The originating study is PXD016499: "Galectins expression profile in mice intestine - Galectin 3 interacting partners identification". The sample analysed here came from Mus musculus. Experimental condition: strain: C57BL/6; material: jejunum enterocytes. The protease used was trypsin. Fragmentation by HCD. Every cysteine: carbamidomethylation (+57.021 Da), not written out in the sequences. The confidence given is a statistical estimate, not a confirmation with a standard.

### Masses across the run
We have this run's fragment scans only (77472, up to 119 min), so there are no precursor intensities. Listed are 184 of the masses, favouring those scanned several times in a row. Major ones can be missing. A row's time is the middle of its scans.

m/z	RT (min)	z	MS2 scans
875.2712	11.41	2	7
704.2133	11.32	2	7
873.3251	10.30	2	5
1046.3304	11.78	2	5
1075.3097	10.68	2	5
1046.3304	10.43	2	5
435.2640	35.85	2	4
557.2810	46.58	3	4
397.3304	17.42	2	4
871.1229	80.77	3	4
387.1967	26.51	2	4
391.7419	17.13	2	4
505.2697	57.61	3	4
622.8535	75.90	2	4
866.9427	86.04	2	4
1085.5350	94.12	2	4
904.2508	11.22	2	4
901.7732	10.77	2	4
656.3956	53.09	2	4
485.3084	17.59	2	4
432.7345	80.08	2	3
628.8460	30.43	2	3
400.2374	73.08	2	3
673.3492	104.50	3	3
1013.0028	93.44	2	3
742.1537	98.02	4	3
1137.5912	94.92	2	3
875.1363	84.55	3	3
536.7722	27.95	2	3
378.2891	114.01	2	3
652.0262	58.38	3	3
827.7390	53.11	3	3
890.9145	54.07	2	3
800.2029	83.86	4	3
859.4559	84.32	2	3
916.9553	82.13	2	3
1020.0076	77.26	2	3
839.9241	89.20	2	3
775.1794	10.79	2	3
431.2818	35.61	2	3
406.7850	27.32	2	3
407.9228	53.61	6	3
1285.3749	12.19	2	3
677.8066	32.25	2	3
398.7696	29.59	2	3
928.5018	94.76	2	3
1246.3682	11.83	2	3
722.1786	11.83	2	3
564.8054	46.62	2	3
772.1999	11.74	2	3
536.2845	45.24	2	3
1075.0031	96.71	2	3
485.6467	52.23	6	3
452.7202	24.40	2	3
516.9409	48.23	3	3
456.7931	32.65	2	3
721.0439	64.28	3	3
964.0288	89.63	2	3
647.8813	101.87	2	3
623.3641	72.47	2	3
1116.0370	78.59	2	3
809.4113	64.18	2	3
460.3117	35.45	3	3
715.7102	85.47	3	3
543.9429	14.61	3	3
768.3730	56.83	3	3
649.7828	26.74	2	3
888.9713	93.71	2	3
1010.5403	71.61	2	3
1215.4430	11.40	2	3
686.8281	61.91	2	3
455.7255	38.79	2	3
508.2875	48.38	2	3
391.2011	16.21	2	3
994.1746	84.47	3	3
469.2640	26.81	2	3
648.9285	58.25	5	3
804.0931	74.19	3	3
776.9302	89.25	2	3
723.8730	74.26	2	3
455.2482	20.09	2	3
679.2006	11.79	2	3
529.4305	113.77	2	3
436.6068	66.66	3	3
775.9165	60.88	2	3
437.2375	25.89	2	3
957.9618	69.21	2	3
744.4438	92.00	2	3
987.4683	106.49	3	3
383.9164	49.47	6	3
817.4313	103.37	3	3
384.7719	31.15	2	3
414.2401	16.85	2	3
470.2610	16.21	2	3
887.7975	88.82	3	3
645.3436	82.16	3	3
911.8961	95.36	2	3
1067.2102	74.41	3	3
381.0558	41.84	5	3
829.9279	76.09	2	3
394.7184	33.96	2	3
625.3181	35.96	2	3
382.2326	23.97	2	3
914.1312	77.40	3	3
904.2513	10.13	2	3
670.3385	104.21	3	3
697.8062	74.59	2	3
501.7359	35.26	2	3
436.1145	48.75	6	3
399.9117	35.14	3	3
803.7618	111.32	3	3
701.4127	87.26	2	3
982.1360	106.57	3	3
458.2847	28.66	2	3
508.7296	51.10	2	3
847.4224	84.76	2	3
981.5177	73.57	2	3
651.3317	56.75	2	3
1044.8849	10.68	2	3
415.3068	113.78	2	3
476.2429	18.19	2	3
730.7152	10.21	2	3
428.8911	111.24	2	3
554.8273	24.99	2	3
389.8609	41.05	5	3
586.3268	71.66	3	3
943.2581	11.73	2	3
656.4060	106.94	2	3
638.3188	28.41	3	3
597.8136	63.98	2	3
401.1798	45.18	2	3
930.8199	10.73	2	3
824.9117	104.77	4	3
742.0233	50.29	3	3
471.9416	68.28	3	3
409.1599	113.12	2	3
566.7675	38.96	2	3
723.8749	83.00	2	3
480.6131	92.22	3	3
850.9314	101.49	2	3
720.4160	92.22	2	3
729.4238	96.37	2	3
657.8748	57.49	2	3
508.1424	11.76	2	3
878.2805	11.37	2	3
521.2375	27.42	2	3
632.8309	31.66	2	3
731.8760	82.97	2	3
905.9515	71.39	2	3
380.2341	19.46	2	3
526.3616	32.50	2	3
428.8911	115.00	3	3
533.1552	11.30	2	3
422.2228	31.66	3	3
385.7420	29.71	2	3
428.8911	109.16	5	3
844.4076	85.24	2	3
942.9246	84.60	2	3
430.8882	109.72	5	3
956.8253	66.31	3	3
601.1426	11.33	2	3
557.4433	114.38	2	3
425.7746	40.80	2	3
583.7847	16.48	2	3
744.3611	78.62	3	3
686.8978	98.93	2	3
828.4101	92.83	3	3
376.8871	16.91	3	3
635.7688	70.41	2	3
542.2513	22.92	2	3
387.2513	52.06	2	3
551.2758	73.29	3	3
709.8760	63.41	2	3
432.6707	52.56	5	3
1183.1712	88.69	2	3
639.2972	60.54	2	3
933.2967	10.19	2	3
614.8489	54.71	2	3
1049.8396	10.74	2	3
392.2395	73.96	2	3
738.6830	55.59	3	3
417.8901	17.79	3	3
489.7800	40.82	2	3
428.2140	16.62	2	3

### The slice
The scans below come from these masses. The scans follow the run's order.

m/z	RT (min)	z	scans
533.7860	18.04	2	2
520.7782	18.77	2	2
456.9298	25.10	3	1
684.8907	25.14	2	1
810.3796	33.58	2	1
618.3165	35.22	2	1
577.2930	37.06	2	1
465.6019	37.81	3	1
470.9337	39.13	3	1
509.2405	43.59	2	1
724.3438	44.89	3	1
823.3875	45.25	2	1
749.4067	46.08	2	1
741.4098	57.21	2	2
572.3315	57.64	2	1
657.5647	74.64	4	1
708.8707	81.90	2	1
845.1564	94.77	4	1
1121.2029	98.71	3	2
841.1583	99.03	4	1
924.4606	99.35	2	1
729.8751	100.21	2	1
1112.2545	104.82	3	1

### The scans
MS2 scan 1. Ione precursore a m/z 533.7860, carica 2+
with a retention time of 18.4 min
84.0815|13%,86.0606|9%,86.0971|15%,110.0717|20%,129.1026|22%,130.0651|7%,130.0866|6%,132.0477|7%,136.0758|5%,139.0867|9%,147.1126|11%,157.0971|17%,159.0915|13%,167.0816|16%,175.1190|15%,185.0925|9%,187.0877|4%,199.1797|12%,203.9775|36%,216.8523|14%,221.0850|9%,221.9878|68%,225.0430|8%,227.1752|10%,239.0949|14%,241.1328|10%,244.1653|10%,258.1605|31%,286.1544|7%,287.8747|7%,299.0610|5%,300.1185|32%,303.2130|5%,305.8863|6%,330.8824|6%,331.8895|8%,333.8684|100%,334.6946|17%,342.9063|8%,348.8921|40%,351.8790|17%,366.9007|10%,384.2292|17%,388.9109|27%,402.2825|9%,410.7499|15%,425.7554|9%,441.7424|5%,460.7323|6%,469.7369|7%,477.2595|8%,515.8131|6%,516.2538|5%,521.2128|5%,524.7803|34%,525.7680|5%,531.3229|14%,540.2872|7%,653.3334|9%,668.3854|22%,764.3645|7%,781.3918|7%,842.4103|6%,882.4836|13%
Fragment ions:
ion	m/z
immonium K-NH3	84.0815
a1	86.0606
immonium H	110.0717
y1-H2O	129.1026
y1-NH3	130.0866
y1	147.1126
a2	157.0971
b2-H2O	167.0816
b2	185.0925
b3	300.1185
y2	303.2130
y5^2	334.6946
y6^2	384.2292
y3	402.2825
y7^2	441.7424
b8^2	460.7323
y8^2	477.2595
precursor-H2O^2	524.7803
y4	531.3229
y5	668.3854
b7	764.3645
y7	882.4836
Proposed peptide: [+42.0106]-AADVHEVRK - 0.85 or anything else - 0.15

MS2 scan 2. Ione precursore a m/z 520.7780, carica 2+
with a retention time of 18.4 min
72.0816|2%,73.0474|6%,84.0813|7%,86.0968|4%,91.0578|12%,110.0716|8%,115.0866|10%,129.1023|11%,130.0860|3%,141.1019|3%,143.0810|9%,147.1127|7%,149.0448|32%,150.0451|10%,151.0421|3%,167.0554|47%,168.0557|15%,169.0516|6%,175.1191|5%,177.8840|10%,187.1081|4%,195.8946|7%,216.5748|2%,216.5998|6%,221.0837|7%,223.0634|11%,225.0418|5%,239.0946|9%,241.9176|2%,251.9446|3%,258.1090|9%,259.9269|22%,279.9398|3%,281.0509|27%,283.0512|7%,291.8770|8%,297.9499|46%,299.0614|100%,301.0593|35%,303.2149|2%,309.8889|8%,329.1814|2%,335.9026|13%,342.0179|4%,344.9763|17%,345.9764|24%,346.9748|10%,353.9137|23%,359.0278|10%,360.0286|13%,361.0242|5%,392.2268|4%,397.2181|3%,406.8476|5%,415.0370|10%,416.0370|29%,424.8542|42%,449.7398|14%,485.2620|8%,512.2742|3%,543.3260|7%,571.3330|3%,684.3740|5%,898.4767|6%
Fragment ions:
ion	m/z
immonium V	72.0816
immonium K-NH3	84.0813
immonium H	110.0716
a2	115.0866
y1-H2O	129.1023
y1-NH3	130.0860
b2	143.0810
y1	147.1127
b3	258.1090
y2	303.2149
y6^2	392.2268
y7^2	449.7398
y8^2	485.2620
precursor-NH3^2	512.2742
y5	684.3740
y7	898.4767
Proposed peptide: AADVH[+15.9949]EVRK - 0.40 or anything else - 0.60

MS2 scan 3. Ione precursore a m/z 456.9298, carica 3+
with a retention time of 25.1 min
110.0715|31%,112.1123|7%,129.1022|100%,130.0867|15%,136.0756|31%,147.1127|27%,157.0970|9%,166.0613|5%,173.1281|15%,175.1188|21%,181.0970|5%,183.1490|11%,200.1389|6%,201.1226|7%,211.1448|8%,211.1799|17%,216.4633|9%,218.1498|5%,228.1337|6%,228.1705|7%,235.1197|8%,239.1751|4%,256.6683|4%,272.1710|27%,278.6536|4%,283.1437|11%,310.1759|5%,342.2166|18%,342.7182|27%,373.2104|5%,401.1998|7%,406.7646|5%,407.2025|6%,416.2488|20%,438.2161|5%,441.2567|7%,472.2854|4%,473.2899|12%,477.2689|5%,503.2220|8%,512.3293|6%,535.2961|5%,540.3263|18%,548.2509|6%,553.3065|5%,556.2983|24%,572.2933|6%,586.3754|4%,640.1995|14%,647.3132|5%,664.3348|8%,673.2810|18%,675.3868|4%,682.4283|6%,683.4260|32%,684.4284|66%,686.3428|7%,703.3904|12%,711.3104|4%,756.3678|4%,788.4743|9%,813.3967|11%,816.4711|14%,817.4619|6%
Fragment ions:
ion	m/z
immonium H	110.0715
y1-H2O	129.1022
y1-NH3	130.0867
immonium Y	136.0756
y1	147.1127
y2-H2O	200.1389
y2-NH3	201.1226
y2	218.1498
HPTA internal	407.2025
y4	416.2488
b4	441.2567
b8^2	477.2689
a5	512.3293
y5-H2O	535.2961
b5	540.3263
y5	553.3065
b6	703.3904
a7	788.4743
b7	816.4711
Proposed peptide: IRGNVYIHPTAK - 0.99

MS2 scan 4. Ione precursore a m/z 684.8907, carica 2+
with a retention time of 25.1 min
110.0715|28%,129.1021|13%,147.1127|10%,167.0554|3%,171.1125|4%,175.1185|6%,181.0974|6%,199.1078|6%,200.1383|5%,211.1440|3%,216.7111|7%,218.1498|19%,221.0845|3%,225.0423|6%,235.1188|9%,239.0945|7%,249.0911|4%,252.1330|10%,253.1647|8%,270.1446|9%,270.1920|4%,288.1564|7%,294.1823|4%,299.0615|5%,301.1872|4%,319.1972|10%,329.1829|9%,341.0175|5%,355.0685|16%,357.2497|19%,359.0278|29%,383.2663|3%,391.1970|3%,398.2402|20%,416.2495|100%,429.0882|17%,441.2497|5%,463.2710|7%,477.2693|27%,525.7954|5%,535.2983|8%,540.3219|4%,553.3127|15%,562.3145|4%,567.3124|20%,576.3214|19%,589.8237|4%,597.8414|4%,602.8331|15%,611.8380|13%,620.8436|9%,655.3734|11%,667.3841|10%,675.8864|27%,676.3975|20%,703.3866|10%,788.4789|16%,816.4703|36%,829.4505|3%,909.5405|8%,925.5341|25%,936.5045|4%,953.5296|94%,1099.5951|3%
Same neutral mass as scan 3, at another charge and at about the same time. The peaks in common include scan 3's b5, b6, b7, b8^2, y1, y2, y4 and y5.
Fragment ions:
ion	m/z
immonium H	110.0715
y1-H2O	129.1021
y1	147.1127
PT-CO internal	171.1125
PT-H2O internal	181.0974
PT internal	199.1078
y2-H2O	200.1383
y2	218.1498
HP internal	235.1188
PTA-H2O internal	252.1330
b2-NH3	253.1647
PTA internal	270.1446
b2	270.1920
y3-H2O	301.1872
y3	319.1972
y4-H2O	398.2402
y4	416.2495
b8^2	477.2693
b9^2	525.7954
y5-H2O	535.2983
b5	540.3219
y5	553.3127
b10-H2O^2	567.3124
b10^2	576.3214
b11-H2O^2	602.8331
b11^2	611.8380
precursor-H2O^2	675.8864
b6	703.3866
a7	788.4789
b7	816.4703
y7	829.4505
a8	925.5341
b8-NH3	936.5045
b8	953.5296
y10	1099.5951
Proposed peptide: IRGNVYIHPTAK - 0.99

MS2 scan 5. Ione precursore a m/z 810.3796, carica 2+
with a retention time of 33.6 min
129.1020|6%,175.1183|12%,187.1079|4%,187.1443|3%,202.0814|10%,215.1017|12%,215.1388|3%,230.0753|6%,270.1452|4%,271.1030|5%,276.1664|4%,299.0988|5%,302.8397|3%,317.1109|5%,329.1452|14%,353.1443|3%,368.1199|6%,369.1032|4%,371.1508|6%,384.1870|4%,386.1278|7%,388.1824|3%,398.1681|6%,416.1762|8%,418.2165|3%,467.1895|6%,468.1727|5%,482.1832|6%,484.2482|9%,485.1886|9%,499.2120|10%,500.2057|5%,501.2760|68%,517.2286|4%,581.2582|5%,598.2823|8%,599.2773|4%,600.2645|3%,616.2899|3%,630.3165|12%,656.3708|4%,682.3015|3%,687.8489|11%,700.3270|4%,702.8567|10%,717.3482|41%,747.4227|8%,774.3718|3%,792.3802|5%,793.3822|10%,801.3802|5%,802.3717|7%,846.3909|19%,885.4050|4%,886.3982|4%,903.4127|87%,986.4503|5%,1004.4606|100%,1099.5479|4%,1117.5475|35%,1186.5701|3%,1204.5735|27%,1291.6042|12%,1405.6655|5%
Fragment ions:
ion	m/z
y1	175.1183
a2	187.1079
LT-CO internal	187.1443
NS internal	202.0814
b2	215.1017
LT internal	215.1388
DN internal	230.0753
y2	276.1664
DNS-H2O internal	299.0988
DNS internal	317.1109
b3	329.1452
a4	388.1824
b4-H2O	398.1681
b4	416.1762
y4-NH3	484.2482
y4	501.2760
b6-H2O	598.2823
b6	616.2899
y5	630.3165
b7	717.3482
b8	774.3718
precursor-H2O^2	801.3802
y7	846.3909
b9-H2O	885.4050
y8-NH3	886.3982
b9	903.4127
y9-H2O	986.4503
y9	1004.4606
y10-H2O	1099.5479
y10	1117.5475
y11-H2O	1186.5701
y11	1204.5735
y12	1291.6042
y13	1405.6655
Proposed peptide: VDNSSLTGESEPQTR - 0.99

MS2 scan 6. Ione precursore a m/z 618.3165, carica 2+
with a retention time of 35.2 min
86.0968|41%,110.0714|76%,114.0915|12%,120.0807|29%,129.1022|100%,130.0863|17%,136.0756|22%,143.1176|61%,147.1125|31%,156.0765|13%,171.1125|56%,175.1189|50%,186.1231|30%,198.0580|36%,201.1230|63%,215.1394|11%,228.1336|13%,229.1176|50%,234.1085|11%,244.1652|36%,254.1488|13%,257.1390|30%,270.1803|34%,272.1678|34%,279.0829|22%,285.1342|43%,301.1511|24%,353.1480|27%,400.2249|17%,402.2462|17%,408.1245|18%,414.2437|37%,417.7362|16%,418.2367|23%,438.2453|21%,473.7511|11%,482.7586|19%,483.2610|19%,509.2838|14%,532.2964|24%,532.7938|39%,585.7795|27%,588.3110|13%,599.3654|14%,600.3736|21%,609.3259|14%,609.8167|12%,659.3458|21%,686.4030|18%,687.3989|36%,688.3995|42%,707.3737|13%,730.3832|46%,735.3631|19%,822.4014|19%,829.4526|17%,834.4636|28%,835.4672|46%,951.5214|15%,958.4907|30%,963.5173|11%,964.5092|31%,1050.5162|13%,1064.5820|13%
Fragment ions:
ion	m/z
immonium L/I	86.0968
y1-H2O	129.1022
y1-NH3	130.0863
y1	147.1125
b2	186.1231
b6-NH3^2	285.1342
b3	301.1511
y7	707.3737
y8	822.4014
b10	958.4907
y10	1050.5162
Proposed peptide: GKDIDGLSATMK - 0.99

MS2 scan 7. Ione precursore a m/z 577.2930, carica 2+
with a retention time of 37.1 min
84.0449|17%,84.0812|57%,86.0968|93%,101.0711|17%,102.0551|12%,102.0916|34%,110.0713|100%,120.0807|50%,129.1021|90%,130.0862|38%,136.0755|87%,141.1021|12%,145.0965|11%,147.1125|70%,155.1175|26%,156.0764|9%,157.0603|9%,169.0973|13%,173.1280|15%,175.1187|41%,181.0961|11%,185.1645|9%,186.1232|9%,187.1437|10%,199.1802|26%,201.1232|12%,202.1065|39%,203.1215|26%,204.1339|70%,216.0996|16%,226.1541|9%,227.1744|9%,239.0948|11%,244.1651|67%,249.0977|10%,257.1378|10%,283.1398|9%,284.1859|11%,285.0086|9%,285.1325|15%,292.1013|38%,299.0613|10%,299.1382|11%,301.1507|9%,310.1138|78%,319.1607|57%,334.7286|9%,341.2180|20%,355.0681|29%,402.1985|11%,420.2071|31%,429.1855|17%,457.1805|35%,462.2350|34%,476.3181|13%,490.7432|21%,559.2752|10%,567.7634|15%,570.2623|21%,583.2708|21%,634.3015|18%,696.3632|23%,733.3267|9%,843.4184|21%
Fragment ions: none
Proposed peptide: unknown

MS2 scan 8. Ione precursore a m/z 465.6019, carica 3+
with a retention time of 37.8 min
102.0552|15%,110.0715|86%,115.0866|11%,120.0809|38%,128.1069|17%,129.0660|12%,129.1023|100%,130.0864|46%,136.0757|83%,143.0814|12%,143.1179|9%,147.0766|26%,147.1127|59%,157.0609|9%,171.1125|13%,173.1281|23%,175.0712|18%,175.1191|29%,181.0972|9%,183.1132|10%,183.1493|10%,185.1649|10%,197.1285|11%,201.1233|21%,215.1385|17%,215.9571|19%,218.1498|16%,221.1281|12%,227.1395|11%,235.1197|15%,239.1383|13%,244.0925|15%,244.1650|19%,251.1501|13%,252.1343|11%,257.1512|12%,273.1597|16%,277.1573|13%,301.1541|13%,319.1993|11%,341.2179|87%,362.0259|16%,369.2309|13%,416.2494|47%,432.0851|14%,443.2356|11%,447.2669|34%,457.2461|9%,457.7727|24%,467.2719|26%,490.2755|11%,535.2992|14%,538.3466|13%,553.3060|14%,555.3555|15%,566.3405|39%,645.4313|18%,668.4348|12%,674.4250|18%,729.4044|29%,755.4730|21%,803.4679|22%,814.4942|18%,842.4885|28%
Compared with scan 3, this peptide measures about 26.02 Da heavier. The peaks in common include scan 3's y1, y2, y4 and y5. Moved by the same mass, divided by the ion's charge: that scan's b4 to 467.2719, b5 to 566.3405, b6 to 729.4044, b7 to 842.4885, b8^2 to 490.2755.
Fragment ions:
ion	m/z
immonium H	110.0715
y1-H2O	129.1023
y1-NH3	130.0864
immonium Y	136.0757
y1	147.1127
y2-NH3	201.1233
y2	218.1498
y5^2	277.1573
y3	319.1993
y4	416.2494
b4	467.2719
b8^2	490.2755
y5-H2O	535.2992
a5	538.3466
y5	553.3060
b5	566.3405
b6	729.4044
a7	814.4942
b7	842.4885
Proposed peptide: [+26.0157]-IRGNVYIHPTAK - 0.65 or anything else - 0.35

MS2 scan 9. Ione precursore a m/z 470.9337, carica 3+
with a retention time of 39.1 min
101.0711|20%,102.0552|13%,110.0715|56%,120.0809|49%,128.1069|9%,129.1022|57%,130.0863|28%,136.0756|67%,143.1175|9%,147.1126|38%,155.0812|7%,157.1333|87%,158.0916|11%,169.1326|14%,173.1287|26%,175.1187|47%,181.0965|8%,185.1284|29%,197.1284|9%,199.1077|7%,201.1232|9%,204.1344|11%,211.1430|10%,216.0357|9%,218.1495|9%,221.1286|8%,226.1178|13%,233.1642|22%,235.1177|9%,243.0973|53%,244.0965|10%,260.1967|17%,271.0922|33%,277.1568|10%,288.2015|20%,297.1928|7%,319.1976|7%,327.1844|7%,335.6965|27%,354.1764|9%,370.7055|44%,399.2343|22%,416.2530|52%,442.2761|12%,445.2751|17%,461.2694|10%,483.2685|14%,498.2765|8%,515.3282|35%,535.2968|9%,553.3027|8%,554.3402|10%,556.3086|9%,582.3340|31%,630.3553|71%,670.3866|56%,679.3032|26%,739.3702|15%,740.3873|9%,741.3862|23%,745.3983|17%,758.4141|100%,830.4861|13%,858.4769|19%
Compared with scan 3, the neutral mass is about 42.01 Da heavier. Recurring here: scan 3's y1, y2, y4 and y5. Moved by the same mass, divided by the ion's charge: scan 3's b4 to 483.2685, b5 to 582.3340, b6 to 745.3983, b7 to 858.4769, b8^2 to 498.2765.
Fragment ions:
ion	m/z
immonium H	110.0715
a1	128.1069
y1-H2O	129.1022
y1-NH3	130.0863
immonium Y	136.0756
y1	147.1126
y2-NH3	201.1232
y2	218.1495
y5^2	277.1568
y3	319.1976
y4	416.2530
b4	483.2685
b8^2	498.2765
y5-H2O	535.2968
y5	553.3027
a5	554.3402
b5	582.3340
b6	745.3983
a7	830.4861
b7	858.4769
Proposed peptide: [+42.0106]-IRGNVYIHPTAK - 0.50 or anything else - 0.50

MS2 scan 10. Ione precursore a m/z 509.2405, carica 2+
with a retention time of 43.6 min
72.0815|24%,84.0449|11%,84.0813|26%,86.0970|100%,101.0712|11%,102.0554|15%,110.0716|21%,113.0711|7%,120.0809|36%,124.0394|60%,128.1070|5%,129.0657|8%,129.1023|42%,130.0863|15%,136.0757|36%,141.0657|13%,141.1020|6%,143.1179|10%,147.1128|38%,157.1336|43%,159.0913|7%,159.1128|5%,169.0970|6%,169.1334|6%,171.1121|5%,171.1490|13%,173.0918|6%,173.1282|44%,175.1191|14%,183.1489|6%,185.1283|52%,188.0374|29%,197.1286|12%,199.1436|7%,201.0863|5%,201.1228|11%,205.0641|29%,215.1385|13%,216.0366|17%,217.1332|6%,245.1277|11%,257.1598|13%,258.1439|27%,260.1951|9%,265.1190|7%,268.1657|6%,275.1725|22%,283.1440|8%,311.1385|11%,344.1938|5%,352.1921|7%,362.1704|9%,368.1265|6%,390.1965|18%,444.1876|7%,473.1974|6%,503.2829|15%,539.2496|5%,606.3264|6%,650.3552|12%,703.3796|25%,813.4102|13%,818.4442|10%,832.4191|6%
Fragment ions:
ion	m/z
immonium Q-NH3	84.0449
immonium K-NH3	84.0813
immonium L/I	86.0970
immonium Q	101.0712
immonium F	120.0809
y1-H2O	129.1023
y1-NH3	130.0863
immonium Y	136.0757
b2-CH4SO	141.0657
y1	147.1128
b2	205.0641
y2-H2O	257.1598
y2-NH3	258.1439
y2	275.1725
b3	368.1265
y3	390.1965
y4	503.2829
YFLD internal	539.2496
y5	650.3552
y6	813.4102
Proposed peptide: GM[+15.9949]YFLDQK - 0.99

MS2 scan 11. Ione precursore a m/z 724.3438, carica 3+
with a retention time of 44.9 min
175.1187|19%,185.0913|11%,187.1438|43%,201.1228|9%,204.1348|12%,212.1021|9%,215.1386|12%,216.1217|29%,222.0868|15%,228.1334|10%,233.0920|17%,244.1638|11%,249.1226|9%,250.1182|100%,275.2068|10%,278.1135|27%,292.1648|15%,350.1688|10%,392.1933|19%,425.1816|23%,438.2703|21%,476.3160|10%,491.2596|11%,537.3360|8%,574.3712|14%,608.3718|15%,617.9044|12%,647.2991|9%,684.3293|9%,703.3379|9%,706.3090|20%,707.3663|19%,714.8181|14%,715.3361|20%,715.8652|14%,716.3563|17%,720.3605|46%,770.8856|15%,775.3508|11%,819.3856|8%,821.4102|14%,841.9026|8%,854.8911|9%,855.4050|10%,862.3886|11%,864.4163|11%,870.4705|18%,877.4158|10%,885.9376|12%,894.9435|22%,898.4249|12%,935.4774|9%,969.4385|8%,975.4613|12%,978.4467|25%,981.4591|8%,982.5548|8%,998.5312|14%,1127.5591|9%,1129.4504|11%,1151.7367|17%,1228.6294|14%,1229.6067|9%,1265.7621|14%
Fragment ions:
ion	m/z
a2	187.1438
y2	204.1348
b2	215.1386
y6	647.2991
y8	775.3508
y15^2	819.3856
b16^2	854.8911
y9	862.3886
y17^2	898.4249
y18-H2O^2	969.4385
y10	975.4613
y18^2	978.4467
Proposed peptide: TLCSAEDRYVLSGAGQEEGK selected as M+1 - 0.90

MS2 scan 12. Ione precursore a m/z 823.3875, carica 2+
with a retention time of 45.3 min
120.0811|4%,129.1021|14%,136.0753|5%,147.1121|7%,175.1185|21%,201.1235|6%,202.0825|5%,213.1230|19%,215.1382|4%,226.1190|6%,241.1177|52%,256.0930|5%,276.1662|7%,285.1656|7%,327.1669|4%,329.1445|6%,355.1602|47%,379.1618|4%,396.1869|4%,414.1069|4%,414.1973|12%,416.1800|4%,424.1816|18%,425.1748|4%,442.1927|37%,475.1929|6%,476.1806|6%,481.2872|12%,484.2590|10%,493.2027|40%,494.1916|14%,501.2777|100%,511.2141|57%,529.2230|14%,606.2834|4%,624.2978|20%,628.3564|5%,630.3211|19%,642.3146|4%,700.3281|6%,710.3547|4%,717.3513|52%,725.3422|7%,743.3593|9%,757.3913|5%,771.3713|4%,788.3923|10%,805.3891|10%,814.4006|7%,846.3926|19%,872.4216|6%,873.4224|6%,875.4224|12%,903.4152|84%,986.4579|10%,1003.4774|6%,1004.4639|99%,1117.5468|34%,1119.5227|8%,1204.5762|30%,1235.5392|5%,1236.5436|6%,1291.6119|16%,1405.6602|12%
Compared with scan 5, this peptide measures about 26.02 Da heavier. The peaks in common include that scan's y4, y5, y7, y9, y10, y11, y12 and y13. Shifted by that mass: that scan's b2 to 241.1177, b3 to 355.1602, b4 to 442.1927, b6 to 642.3146, b7 to 743.3593.
Fragment ions:
ion	m/z
y1	175.1185
SL internal	201.1235
NS internal	202.0825
a2	213.1230
LT internal	215.1382
PQ internal	226.1190
b2	241.1177
y2	276.1662
a3	327.1669
b3	355.1602
a4	414.1973
b4-H2O	424.1816
b4	442.1927
y4	501.2777
b5-H2O	511.2141
b5	529.2230
b6-H2O	624.2978
y5	630.3211
b6	642.3146
y6-NH3	700.3281
y6	717.3513
b7-H2O	725.3422
b7	743.3593
y7	846.3926
y8	903.4152
y9-H2O	986.4579
y9	1004.4639
y10	1117.5468
y11	1204.5762
y12	1291.6119
y13	1405.6602
Proposed peptide: [+26.0157]-VDNSSLTGESEPQTR - 0.90

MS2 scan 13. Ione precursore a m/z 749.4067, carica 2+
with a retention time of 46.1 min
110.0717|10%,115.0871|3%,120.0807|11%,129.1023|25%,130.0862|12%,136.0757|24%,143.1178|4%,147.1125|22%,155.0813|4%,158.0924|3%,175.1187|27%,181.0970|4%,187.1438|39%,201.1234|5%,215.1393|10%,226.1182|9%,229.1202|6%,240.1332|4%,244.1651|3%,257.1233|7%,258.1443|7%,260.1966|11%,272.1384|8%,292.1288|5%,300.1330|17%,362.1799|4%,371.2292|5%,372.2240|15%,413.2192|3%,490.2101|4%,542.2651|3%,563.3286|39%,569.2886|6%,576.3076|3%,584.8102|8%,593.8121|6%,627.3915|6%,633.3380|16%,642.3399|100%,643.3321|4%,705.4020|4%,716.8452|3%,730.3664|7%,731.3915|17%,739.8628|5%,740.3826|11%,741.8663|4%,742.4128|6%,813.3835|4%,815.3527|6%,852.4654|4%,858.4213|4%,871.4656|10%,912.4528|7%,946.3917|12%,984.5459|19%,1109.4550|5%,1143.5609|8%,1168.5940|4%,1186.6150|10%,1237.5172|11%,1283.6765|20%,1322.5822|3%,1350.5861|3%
Fragment ions:
ion	m/z
y1-H2O	129.1023
y1-NH3	130.0862
y1	147.1125
a2	187.1438
b2	215.1393
PQ internal	226.1182
y2-NH3	258.1443
PW[+15.9949]-CO internal	272.1384
PW[+15.9949] internal	300.1330
y3	372.2240
IPW[+15.9949] internal	413.2192
y9-H2O^2	584.8102
y9^2	593.8121
y5	627.3915
y10-H2O^2	633.3380
y10^2	642.3399
y6	742.4128
PW[+15.9949]LEDR internal	813.3835
y7	871.4656
y8	984.5459
y9-H2O	1168.5940
y9	1186.6150
y10	1283.6765
Proposed peptide: TIPW[+15.9949]LEDRVPQK - 0.75 or anything else - 0.25

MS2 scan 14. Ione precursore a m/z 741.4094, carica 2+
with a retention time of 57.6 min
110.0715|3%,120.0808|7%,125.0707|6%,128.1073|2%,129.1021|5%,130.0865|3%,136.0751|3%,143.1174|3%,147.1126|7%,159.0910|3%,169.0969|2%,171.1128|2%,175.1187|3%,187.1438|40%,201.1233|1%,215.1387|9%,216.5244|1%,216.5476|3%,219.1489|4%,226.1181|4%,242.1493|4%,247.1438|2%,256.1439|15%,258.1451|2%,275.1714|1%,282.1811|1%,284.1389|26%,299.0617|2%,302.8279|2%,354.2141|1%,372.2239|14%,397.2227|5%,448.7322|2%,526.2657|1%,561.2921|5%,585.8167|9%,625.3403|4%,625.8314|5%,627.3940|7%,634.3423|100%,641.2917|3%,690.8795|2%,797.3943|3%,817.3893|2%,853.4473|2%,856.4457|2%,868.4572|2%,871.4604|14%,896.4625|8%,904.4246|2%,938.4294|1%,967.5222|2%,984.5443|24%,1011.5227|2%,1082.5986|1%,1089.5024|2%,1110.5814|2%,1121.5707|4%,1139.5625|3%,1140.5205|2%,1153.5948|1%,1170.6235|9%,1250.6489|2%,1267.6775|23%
Fragment ions:
ion	m/z
y1-H2O	129.1021
y1-NH3	130.0865
y1	147.1126
immonium W	159.0910
a2	187.1438
b2	215.1387
PQ internal	226.1181
PW-CO internal	256.1439
y2-NH3	258.1451
y2	275.1714
PW internal	284.1389
y3-H2O	354.2141
y3	372.2239
IPW internal	397.2227
PWLE internal	526.2657
y9^2	585.8167
y10-H2O^2	625.3403
y10-NH3^2	625.8314
y5	627.3940
y10^2	634.3423
PWLED internal	641.2917
y11^2	690.8795
PWLEDR internal	797.3943
y7-H2O	853.4473
y7	871.4604
y8-NH3	967.5222
y8	984.5443
b8	1011.5227
y9-NH3	1153.5948
y9	1170.6235
y10-NH3	1250.6489
y10	1267.6775
Proposed peptide: TIPWLEDRVPQK - 0.99

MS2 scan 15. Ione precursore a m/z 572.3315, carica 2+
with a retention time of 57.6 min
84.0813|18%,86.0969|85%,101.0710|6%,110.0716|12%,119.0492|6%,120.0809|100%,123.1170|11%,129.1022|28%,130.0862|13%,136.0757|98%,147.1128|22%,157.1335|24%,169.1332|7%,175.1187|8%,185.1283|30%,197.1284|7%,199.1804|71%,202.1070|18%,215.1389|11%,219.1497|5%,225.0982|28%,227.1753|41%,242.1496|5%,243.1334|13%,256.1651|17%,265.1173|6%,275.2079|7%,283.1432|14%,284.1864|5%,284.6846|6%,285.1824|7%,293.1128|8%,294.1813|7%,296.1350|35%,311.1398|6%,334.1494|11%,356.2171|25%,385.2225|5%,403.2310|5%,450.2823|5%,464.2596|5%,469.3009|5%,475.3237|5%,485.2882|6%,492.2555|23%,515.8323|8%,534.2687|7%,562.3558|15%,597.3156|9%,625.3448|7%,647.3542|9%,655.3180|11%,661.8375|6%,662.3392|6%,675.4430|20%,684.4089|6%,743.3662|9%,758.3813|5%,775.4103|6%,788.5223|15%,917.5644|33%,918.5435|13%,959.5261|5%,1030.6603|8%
Fragment ions:
ion	m/z
immonium K-NH3	84.0813
immonium L/I	86.0969
immonium Q	101.0710
y1-H2O	129.1022
y1-NH3	130.0862
y1	147.1128
a2	157.1335
b2	185.1283
b3	256.1651
y3	403.2310
y4	534.2687
y5	647.3542
y6-NH3	758.3813
y6	775.4103
y8	959.5261
Proposed peptide: LAALQLMQQK - 0.99
Likely interfering peptide: ILEIISSLKK, charge 2, m/z 572.37; its peaks: b2 227.1753, y2 275.2079, b3 356.2171, b4 469.3009, y4 475.3237, y5 562.3558, y6 675.4430, y7 788.5223, y8 917.5644

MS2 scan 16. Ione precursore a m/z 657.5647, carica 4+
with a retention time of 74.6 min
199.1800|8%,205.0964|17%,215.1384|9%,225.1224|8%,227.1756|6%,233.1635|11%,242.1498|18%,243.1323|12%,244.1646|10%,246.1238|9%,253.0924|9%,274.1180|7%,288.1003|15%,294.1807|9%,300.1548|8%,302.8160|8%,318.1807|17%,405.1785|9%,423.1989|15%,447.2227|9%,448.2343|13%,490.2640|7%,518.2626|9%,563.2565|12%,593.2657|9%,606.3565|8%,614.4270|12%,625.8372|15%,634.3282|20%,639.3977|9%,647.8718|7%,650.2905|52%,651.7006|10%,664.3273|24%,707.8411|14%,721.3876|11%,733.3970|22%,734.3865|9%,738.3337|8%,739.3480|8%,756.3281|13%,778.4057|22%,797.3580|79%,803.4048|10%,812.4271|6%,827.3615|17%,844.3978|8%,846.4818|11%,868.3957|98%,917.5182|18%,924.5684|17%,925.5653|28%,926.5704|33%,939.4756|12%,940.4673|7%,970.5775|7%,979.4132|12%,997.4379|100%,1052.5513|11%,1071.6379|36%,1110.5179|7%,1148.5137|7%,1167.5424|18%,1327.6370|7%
Fragment ions: none
Proposed peptide: unknown
A peptide near this m/z would explain some peaks: FGIEAFSDCLR, charge 2, m/z 657.81; its peaks: b2 205.0964, b3 318.1807, b4 447.2227, y3 448.2343, b5 518.2626, y4 563.2565, y5 650.2905, y6 797.3580, y7 868.3957, y8 997.4379, y9 1110.5179, y10 1167.5424

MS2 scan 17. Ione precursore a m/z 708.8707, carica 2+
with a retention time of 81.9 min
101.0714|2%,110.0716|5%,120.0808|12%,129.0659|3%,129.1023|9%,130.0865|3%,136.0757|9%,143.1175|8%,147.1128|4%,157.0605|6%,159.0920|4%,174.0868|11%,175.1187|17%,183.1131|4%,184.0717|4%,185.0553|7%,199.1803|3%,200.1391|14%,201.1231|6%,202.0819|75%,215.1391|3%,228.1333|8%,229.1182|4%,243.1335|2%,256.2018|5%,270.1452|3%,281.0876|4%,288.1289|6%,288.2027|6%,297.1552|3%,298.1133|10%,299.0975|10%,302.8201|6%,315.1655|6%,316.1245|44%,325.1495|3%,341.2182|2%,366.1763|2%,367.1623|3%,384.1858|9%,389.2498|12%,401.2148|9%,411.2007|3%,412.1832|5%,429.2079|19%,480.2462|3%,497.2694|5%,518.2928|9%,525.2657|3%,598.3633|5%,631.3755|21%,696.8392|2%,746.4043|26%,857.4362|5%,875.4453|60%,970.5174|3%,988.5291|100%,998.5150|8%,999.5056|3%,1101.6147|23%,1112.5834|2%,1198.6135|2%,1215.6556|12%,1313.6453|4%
Fragment ions:
ion	m/z
a2	174.0868
y1	175.1187
b2-H2O	184.0717
b2-NH3	185.0553
NI-CO internal	200.1391
DL-CO internal	201.1231
b2	202.0819
TL internal	215.1391
NI internal	228.1333
DL internal	229.1182
LE internal	243.1335
a3	288.1289
y2	288.2027
SNI-H2O internal	297.1552
b3-H2O	298.1133
b3-NH3	299.0975
SNI internal	315.1655
b3	316.1245
NIL internal	341.2182
y3	389.2498
a4	401.2148
b4-H2O	411.2007
b4-NH3	412.1832
b4	429.2079
y4	518.2928
b5-NH3	525.2657
y5	631.3755
y6	746.4043
y7-H2O	857.4362
y7	875.4453
y8-H2O	970.5174
y8	988.5291
y9	1101.6147
y10	1215.6556
Proposed peptide: NSNILEDLETLR - 0.99

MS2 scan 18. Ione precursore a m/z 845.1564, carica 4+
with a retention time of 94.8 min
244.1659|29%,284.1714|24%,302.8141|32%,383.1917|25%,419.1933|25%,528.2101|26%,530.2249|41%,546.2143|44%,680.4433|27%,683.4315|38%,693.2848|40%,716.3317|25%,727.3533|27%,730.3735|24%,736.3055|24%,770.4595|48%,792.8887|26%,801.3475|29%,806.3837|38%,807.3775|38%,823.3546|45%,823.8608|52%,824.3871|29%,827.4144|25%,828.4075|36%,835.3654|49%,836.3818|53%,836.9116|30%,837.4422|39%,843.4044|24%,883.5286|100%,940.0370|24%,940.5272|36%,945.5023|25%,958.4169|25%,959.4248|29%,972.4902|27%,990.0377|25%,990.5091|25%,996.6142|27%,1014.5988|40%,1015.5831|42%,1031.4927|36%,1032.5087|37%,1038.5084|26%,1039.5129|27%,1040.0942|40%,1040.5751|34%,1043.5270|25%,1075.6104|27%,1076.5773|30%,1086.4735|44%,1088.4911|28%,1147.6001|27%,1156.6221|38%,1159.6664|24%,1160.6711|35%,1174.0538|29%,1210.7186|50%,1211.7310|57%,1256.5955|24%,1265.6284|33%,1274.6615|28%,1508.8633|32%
Fragment ions:
ion	m/z
y2	284.1714
y6	680.4433
b6	736.3055
a7	807.3775
b7	835.3654
b9	1031.4927
y18^2	1038.5084
y21^2	1174.0538
y11	1274.6615
Proposed peptide: IEAM[+15.9949]QM[+15.9949]VPVPSSTFGSFFDGDCYVVLAIHK - 0.60 or anything else - 0.40

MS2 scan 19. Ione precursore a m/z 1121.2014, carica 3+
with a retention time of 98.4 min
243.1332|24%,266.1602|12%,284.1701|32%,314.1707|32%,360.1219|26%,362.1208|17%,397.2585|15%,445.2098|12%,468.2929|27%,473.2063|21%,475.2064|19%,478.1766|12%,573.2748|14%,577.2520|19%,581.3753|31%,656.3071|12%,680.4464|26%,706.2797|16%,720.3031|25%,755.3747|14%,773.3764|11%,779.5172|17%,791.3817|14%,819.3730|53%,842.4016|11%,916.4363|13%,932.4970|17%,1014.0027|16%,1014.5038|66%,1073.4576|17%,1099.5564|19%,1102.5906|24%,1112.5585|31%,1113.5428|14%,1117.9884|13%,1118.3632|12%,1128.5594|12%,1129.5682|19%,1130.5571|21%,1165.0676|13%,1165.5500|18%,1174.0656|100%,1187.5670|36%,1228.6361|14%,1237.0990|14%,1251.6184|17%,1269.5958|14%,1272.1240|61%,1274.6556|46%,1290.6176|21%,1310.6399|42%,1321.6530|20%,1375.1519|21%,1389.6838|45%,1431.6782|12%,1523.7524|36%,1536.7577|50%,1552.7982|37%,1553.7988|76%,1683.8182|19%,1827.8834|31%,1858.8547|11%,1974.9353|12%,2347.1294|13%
Fragment ions:
ion	m/z
b2	243.1332
y2-H2O	266.1602
y2	284.1701
b3	314.1707
y3	397.2585
b4	445.2098
y4	468.2929
AMQM[+15.9949] internal	478.1766
b5	573.2748
y5	581.3753
b6-CH4SO	656.3071
y6	680.4464
b6	720.3031
b7-CH4SO	755.3747
y7	779.5172
a7	791.3817
b7	819.3730
y14^2	842.4016
b8	916.4363
y9	1102.5906
b10	1112.5585
y21-H2O^2	1165.0676
y21-NH3^2	1165.5500
y21^2	1174.0656
b12-NH3	1269.5958
y23^2	1272.1240
y11	1274.6556
y24^2	1321.6530
y12	1389.6838
y13	1536.7577
y14	1683.8182
y16	1827.8834
y17	1974.9353
y21	2347.1294
Proposed peptide: IEAMQM[+15.9949]VPVPSSTFGSFFDGDCYVVLAIHK - 0.98

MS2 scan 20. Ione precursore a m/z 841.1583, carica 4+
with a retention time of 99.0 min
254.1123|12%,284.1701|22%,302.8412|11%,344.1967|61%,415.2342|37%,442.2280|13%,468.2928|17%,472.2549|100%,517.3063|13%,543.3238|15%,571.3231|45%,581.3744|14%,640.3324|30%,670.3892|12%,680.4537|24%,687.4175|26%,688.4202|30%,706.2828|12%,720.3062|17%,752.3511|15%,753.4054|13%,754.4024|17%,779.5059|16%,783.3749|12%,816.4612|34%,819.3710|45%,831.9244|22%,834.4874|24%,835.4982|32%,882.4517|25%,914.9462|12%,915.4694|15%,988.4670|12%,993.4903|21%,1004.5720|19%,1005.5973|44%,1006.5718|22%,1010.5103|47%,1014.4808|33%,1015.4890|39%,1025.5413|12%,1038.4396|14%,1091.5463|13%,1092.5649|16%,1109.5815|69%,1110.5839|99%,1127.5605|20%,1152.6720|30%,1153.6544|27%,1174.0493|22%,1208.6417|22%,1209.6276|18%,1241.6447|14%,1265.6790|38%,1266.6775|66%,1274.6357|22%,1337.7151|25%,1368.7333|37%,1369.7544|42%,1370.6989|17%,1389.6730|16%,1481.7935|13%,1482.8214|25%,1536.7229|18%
The same neutral mass as scan 19, in a different charge state. Shared peaks include scan 19's y2, y4, y5, y6, y7, y11, y12 and y21^2.
Fragment ions:
ion	m/z
y2	284.1701
y4	468.2928
y5	581.3744
y6	680.4537
b6	720.3062
y7	779.5059
b7	819.3710
b9	1015.4890
y21^2	1174.0493
y11	1274.6357
y12	1389.6730
y13	1536.7229
Proposed peptide: IEAMQM[+15.9949]VPVPSSTFGSFFDGDCYVVLAIHK - 0.50 or IEAM[+15.9949]QMVPVPSSTFGSFFDGDCYVVLAIHK - 0.40

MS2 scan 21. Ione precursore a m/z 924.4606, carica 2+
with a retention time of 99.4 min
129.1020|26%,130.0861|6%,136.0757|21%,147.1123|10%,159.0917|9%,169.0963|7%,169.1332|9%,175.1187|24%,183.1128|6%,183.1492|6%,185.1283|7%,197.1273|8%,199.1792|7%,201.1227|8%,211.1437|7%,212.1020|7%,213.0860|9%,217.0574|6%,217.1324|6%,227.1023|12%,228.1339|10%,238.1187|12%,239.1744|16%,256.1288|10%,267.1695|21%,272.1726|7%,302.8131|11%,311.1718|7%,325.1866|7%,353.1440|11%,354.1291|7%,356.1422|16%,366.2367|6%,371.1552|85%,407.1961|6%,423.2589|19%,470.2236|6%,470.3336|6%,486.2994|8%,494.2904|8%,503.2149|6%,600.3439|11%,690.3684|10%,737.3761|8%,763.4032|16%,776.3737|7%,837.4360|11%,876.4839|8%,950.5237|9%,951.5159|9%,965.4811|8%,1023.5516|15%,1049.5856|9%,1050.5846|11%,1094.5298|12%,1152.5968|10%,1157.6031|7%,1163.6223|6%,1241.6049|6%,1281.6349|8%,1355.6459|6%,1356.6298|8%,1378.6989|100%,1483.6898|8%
Fragment ions:
ion	m/z
immonium Y	136.0757
VP-CO internal	169.1332
y1	175.1187
PL-CO internal	183.1492
VP internal	197.1273
PL internal	211.1437
NP internal	212.1020
PE internal	227.1023
a2	228.1339
b2-H2O	238.1187
b2	256.1288
NPL internal	325.1866
b3-H2O	353.1440
b3-NH3	354.1291
PEE internal	356.1422
b3	371.1552
b4	470.2236
y4	486.2994
y5	600.3439
y6	763.4032
y7	876.4839
y8	1023.5516
y9	1152.5968
y10	1281.6349
y11	1378.6989
Proposed peptide: [+42.0106]-VNDVPEEFLYNPLTR - 0.85 or anything else - 0.15

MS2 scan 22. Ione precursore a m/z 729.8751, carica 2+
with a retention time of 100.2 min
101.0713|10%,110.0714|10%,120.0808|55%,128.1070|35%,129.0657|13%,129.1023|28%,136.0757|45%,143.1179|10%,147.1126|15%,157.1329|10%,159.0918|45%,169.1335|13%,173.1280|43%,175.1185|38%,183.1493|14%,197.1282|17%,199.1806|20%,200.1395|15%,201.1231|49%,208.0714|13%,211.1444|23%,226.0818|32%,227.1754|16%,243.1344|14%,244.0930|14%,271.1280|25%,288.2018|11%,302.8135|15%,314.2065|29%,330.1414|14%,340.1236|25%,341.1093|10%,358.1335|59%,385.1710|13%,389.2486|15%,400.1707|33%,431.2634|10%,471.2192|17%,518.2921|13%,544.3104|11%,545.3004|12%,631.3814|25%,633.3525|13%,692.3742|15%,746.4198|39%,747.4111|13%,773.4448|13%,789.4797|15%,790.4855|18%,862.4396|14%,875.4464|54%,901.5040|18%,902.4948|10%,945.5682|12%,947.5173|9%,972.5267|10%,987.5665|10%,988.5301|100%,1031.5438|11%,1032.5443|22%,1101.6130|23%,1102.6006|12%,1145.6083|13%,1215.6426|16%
Against scan 17, the neutral mass is about 42.01 Da heavier. The peaks in common include that scan's y2, y3, y4, y5, y7, y8, y9 and y10. Moved by the same mass: scan 17's b2 to 244.0930, b3 to 358.1335, b4 to 471.2192.
Fragment ions:
ion	m/z
a1	129.0657
y1	175.1185
b2-H2O	226.0818
b2	244.0930
y2	288.2018
a3	330.1414
b3-H2O	340.1236
b3-NH3	341.1093
b3	358.1335
y3	389.2486
b4	471.2192
y4	518.2921
y5	631.3814
y7	875.4464
y8	988.5301
y9	1101.6130
y10	1215.6426
Proposed peptide: [+42.0106]-NSNILEDLETLR - 0.85 or anything else - 0.15

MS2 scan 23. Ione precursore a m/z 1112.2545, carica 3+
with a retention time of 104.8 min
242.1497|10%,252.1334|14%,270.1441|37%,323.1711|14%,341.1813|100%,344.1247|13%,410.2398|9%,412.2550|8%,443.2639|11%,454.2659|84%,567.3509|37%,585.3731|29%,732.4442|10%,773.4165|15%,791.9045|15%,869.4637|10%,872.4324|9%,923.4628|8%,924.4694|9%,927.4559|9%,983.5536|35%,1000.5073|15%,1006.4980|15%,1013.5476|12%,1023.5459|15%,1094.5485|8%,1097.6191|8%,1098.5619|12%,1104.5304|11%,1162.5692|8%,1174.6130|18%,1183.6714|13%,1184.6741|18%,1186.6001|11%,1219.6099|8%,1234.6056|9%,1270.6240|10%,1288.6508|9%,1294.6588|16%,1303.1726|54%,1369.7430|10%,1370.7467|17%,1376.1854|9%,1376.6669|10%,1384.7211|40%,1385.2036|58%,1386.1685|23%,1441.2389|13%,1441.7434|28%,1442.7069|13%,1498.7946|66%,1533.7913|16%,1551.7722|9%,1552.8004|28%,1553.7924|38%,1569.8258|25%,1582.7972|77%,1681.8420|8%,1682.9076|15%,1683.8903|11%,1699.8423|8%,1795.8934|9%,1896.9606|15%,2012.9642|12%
Fragment ions:
ion	m/z
a2	242.1497
b2-H2O	252.1334
b2	270.1441
b3-H2O	323.1711
b3	341.1813
PALQ internal	410.2398
b4	454.2659
b5	567.3509
y5	585.3731
y6	732.4442
y14^2	791.9045
y18^2	1006.4980
y9	1013.5476
y20^2	1098.5619
y21^2	1162.5692
y24-NH3^2	1294.6588
y24^2	1303.1726
y25-NH3^2	1376.1854
y25^2	1384.7211
y26^2	1441.2389
y26^2 isotope	1441.7434
y14	1582.7972
y15	1681.8420
y16	1795.8934
y17	1896.9606
Proposed peptide: [+42.0106]-VQALIYPALQALDTNVPSQQEGSHFPVLTR - 0.85 or anything else - 0.15

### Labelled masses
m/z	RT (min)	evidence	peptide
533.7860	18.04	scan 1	[+42.0106]-AADVHEVRK
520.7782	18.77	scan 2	AADVH[+15.9949]EVRK (only a guess)
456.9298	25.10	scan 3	IRGNVYIHPTAK
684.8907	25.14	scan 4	IRGNVYIHPTAK
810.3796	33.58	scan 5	VDNSSLTGESEPQTR
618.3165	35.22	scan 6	GKDIDGLSATMK
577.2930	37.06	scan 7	unlabelled
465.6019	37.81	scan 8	[+26.0157]-IRGNVYIHPTAK (uncertain)
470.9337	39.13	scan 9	[+42.0106]-IRGNVYIHPTAK (uncertain)
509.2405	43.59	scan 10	GM[+15.9949]YFLDQK
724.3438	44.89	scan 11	TLCSAEDRYVLSGAGQEEGK selected as M+1
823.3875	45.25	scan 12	[+26.0157]-VDNSSLTGESEPQTR
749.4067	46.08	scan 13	TIPW[+15.9949]LEDRVPQK (uncertain)
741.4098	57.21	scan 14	TIPWLEDRVPQK
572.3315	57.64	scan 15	LAALQLMQQK
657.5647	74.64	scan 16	unlabelled
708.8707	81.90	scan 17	NSNILEDLETLR
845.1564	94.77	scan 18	IEAM[+15.9949]QM[+15.9949]VPVPSSTFGSFFDGDCYVVLAIHK (uncertain)
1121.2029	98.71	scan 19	IEAMQM[+15.9949]VPVPSSTFGSFFDGDCYVVLAIHK
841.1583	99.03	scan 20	IEAMQM[+15.9949]VPVPSSTFGSFFDGDCYVVLAIHK (site uncertain)
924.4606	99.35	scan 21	[+42.0106]-VNDVPEEFLYNPLTR
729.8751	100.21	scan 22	[+42.0106]-NSNILEDLETLR
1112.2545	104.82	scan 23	[+42.0106]-VQALIYPALQALDTNVPSQQEGSHFPVLTR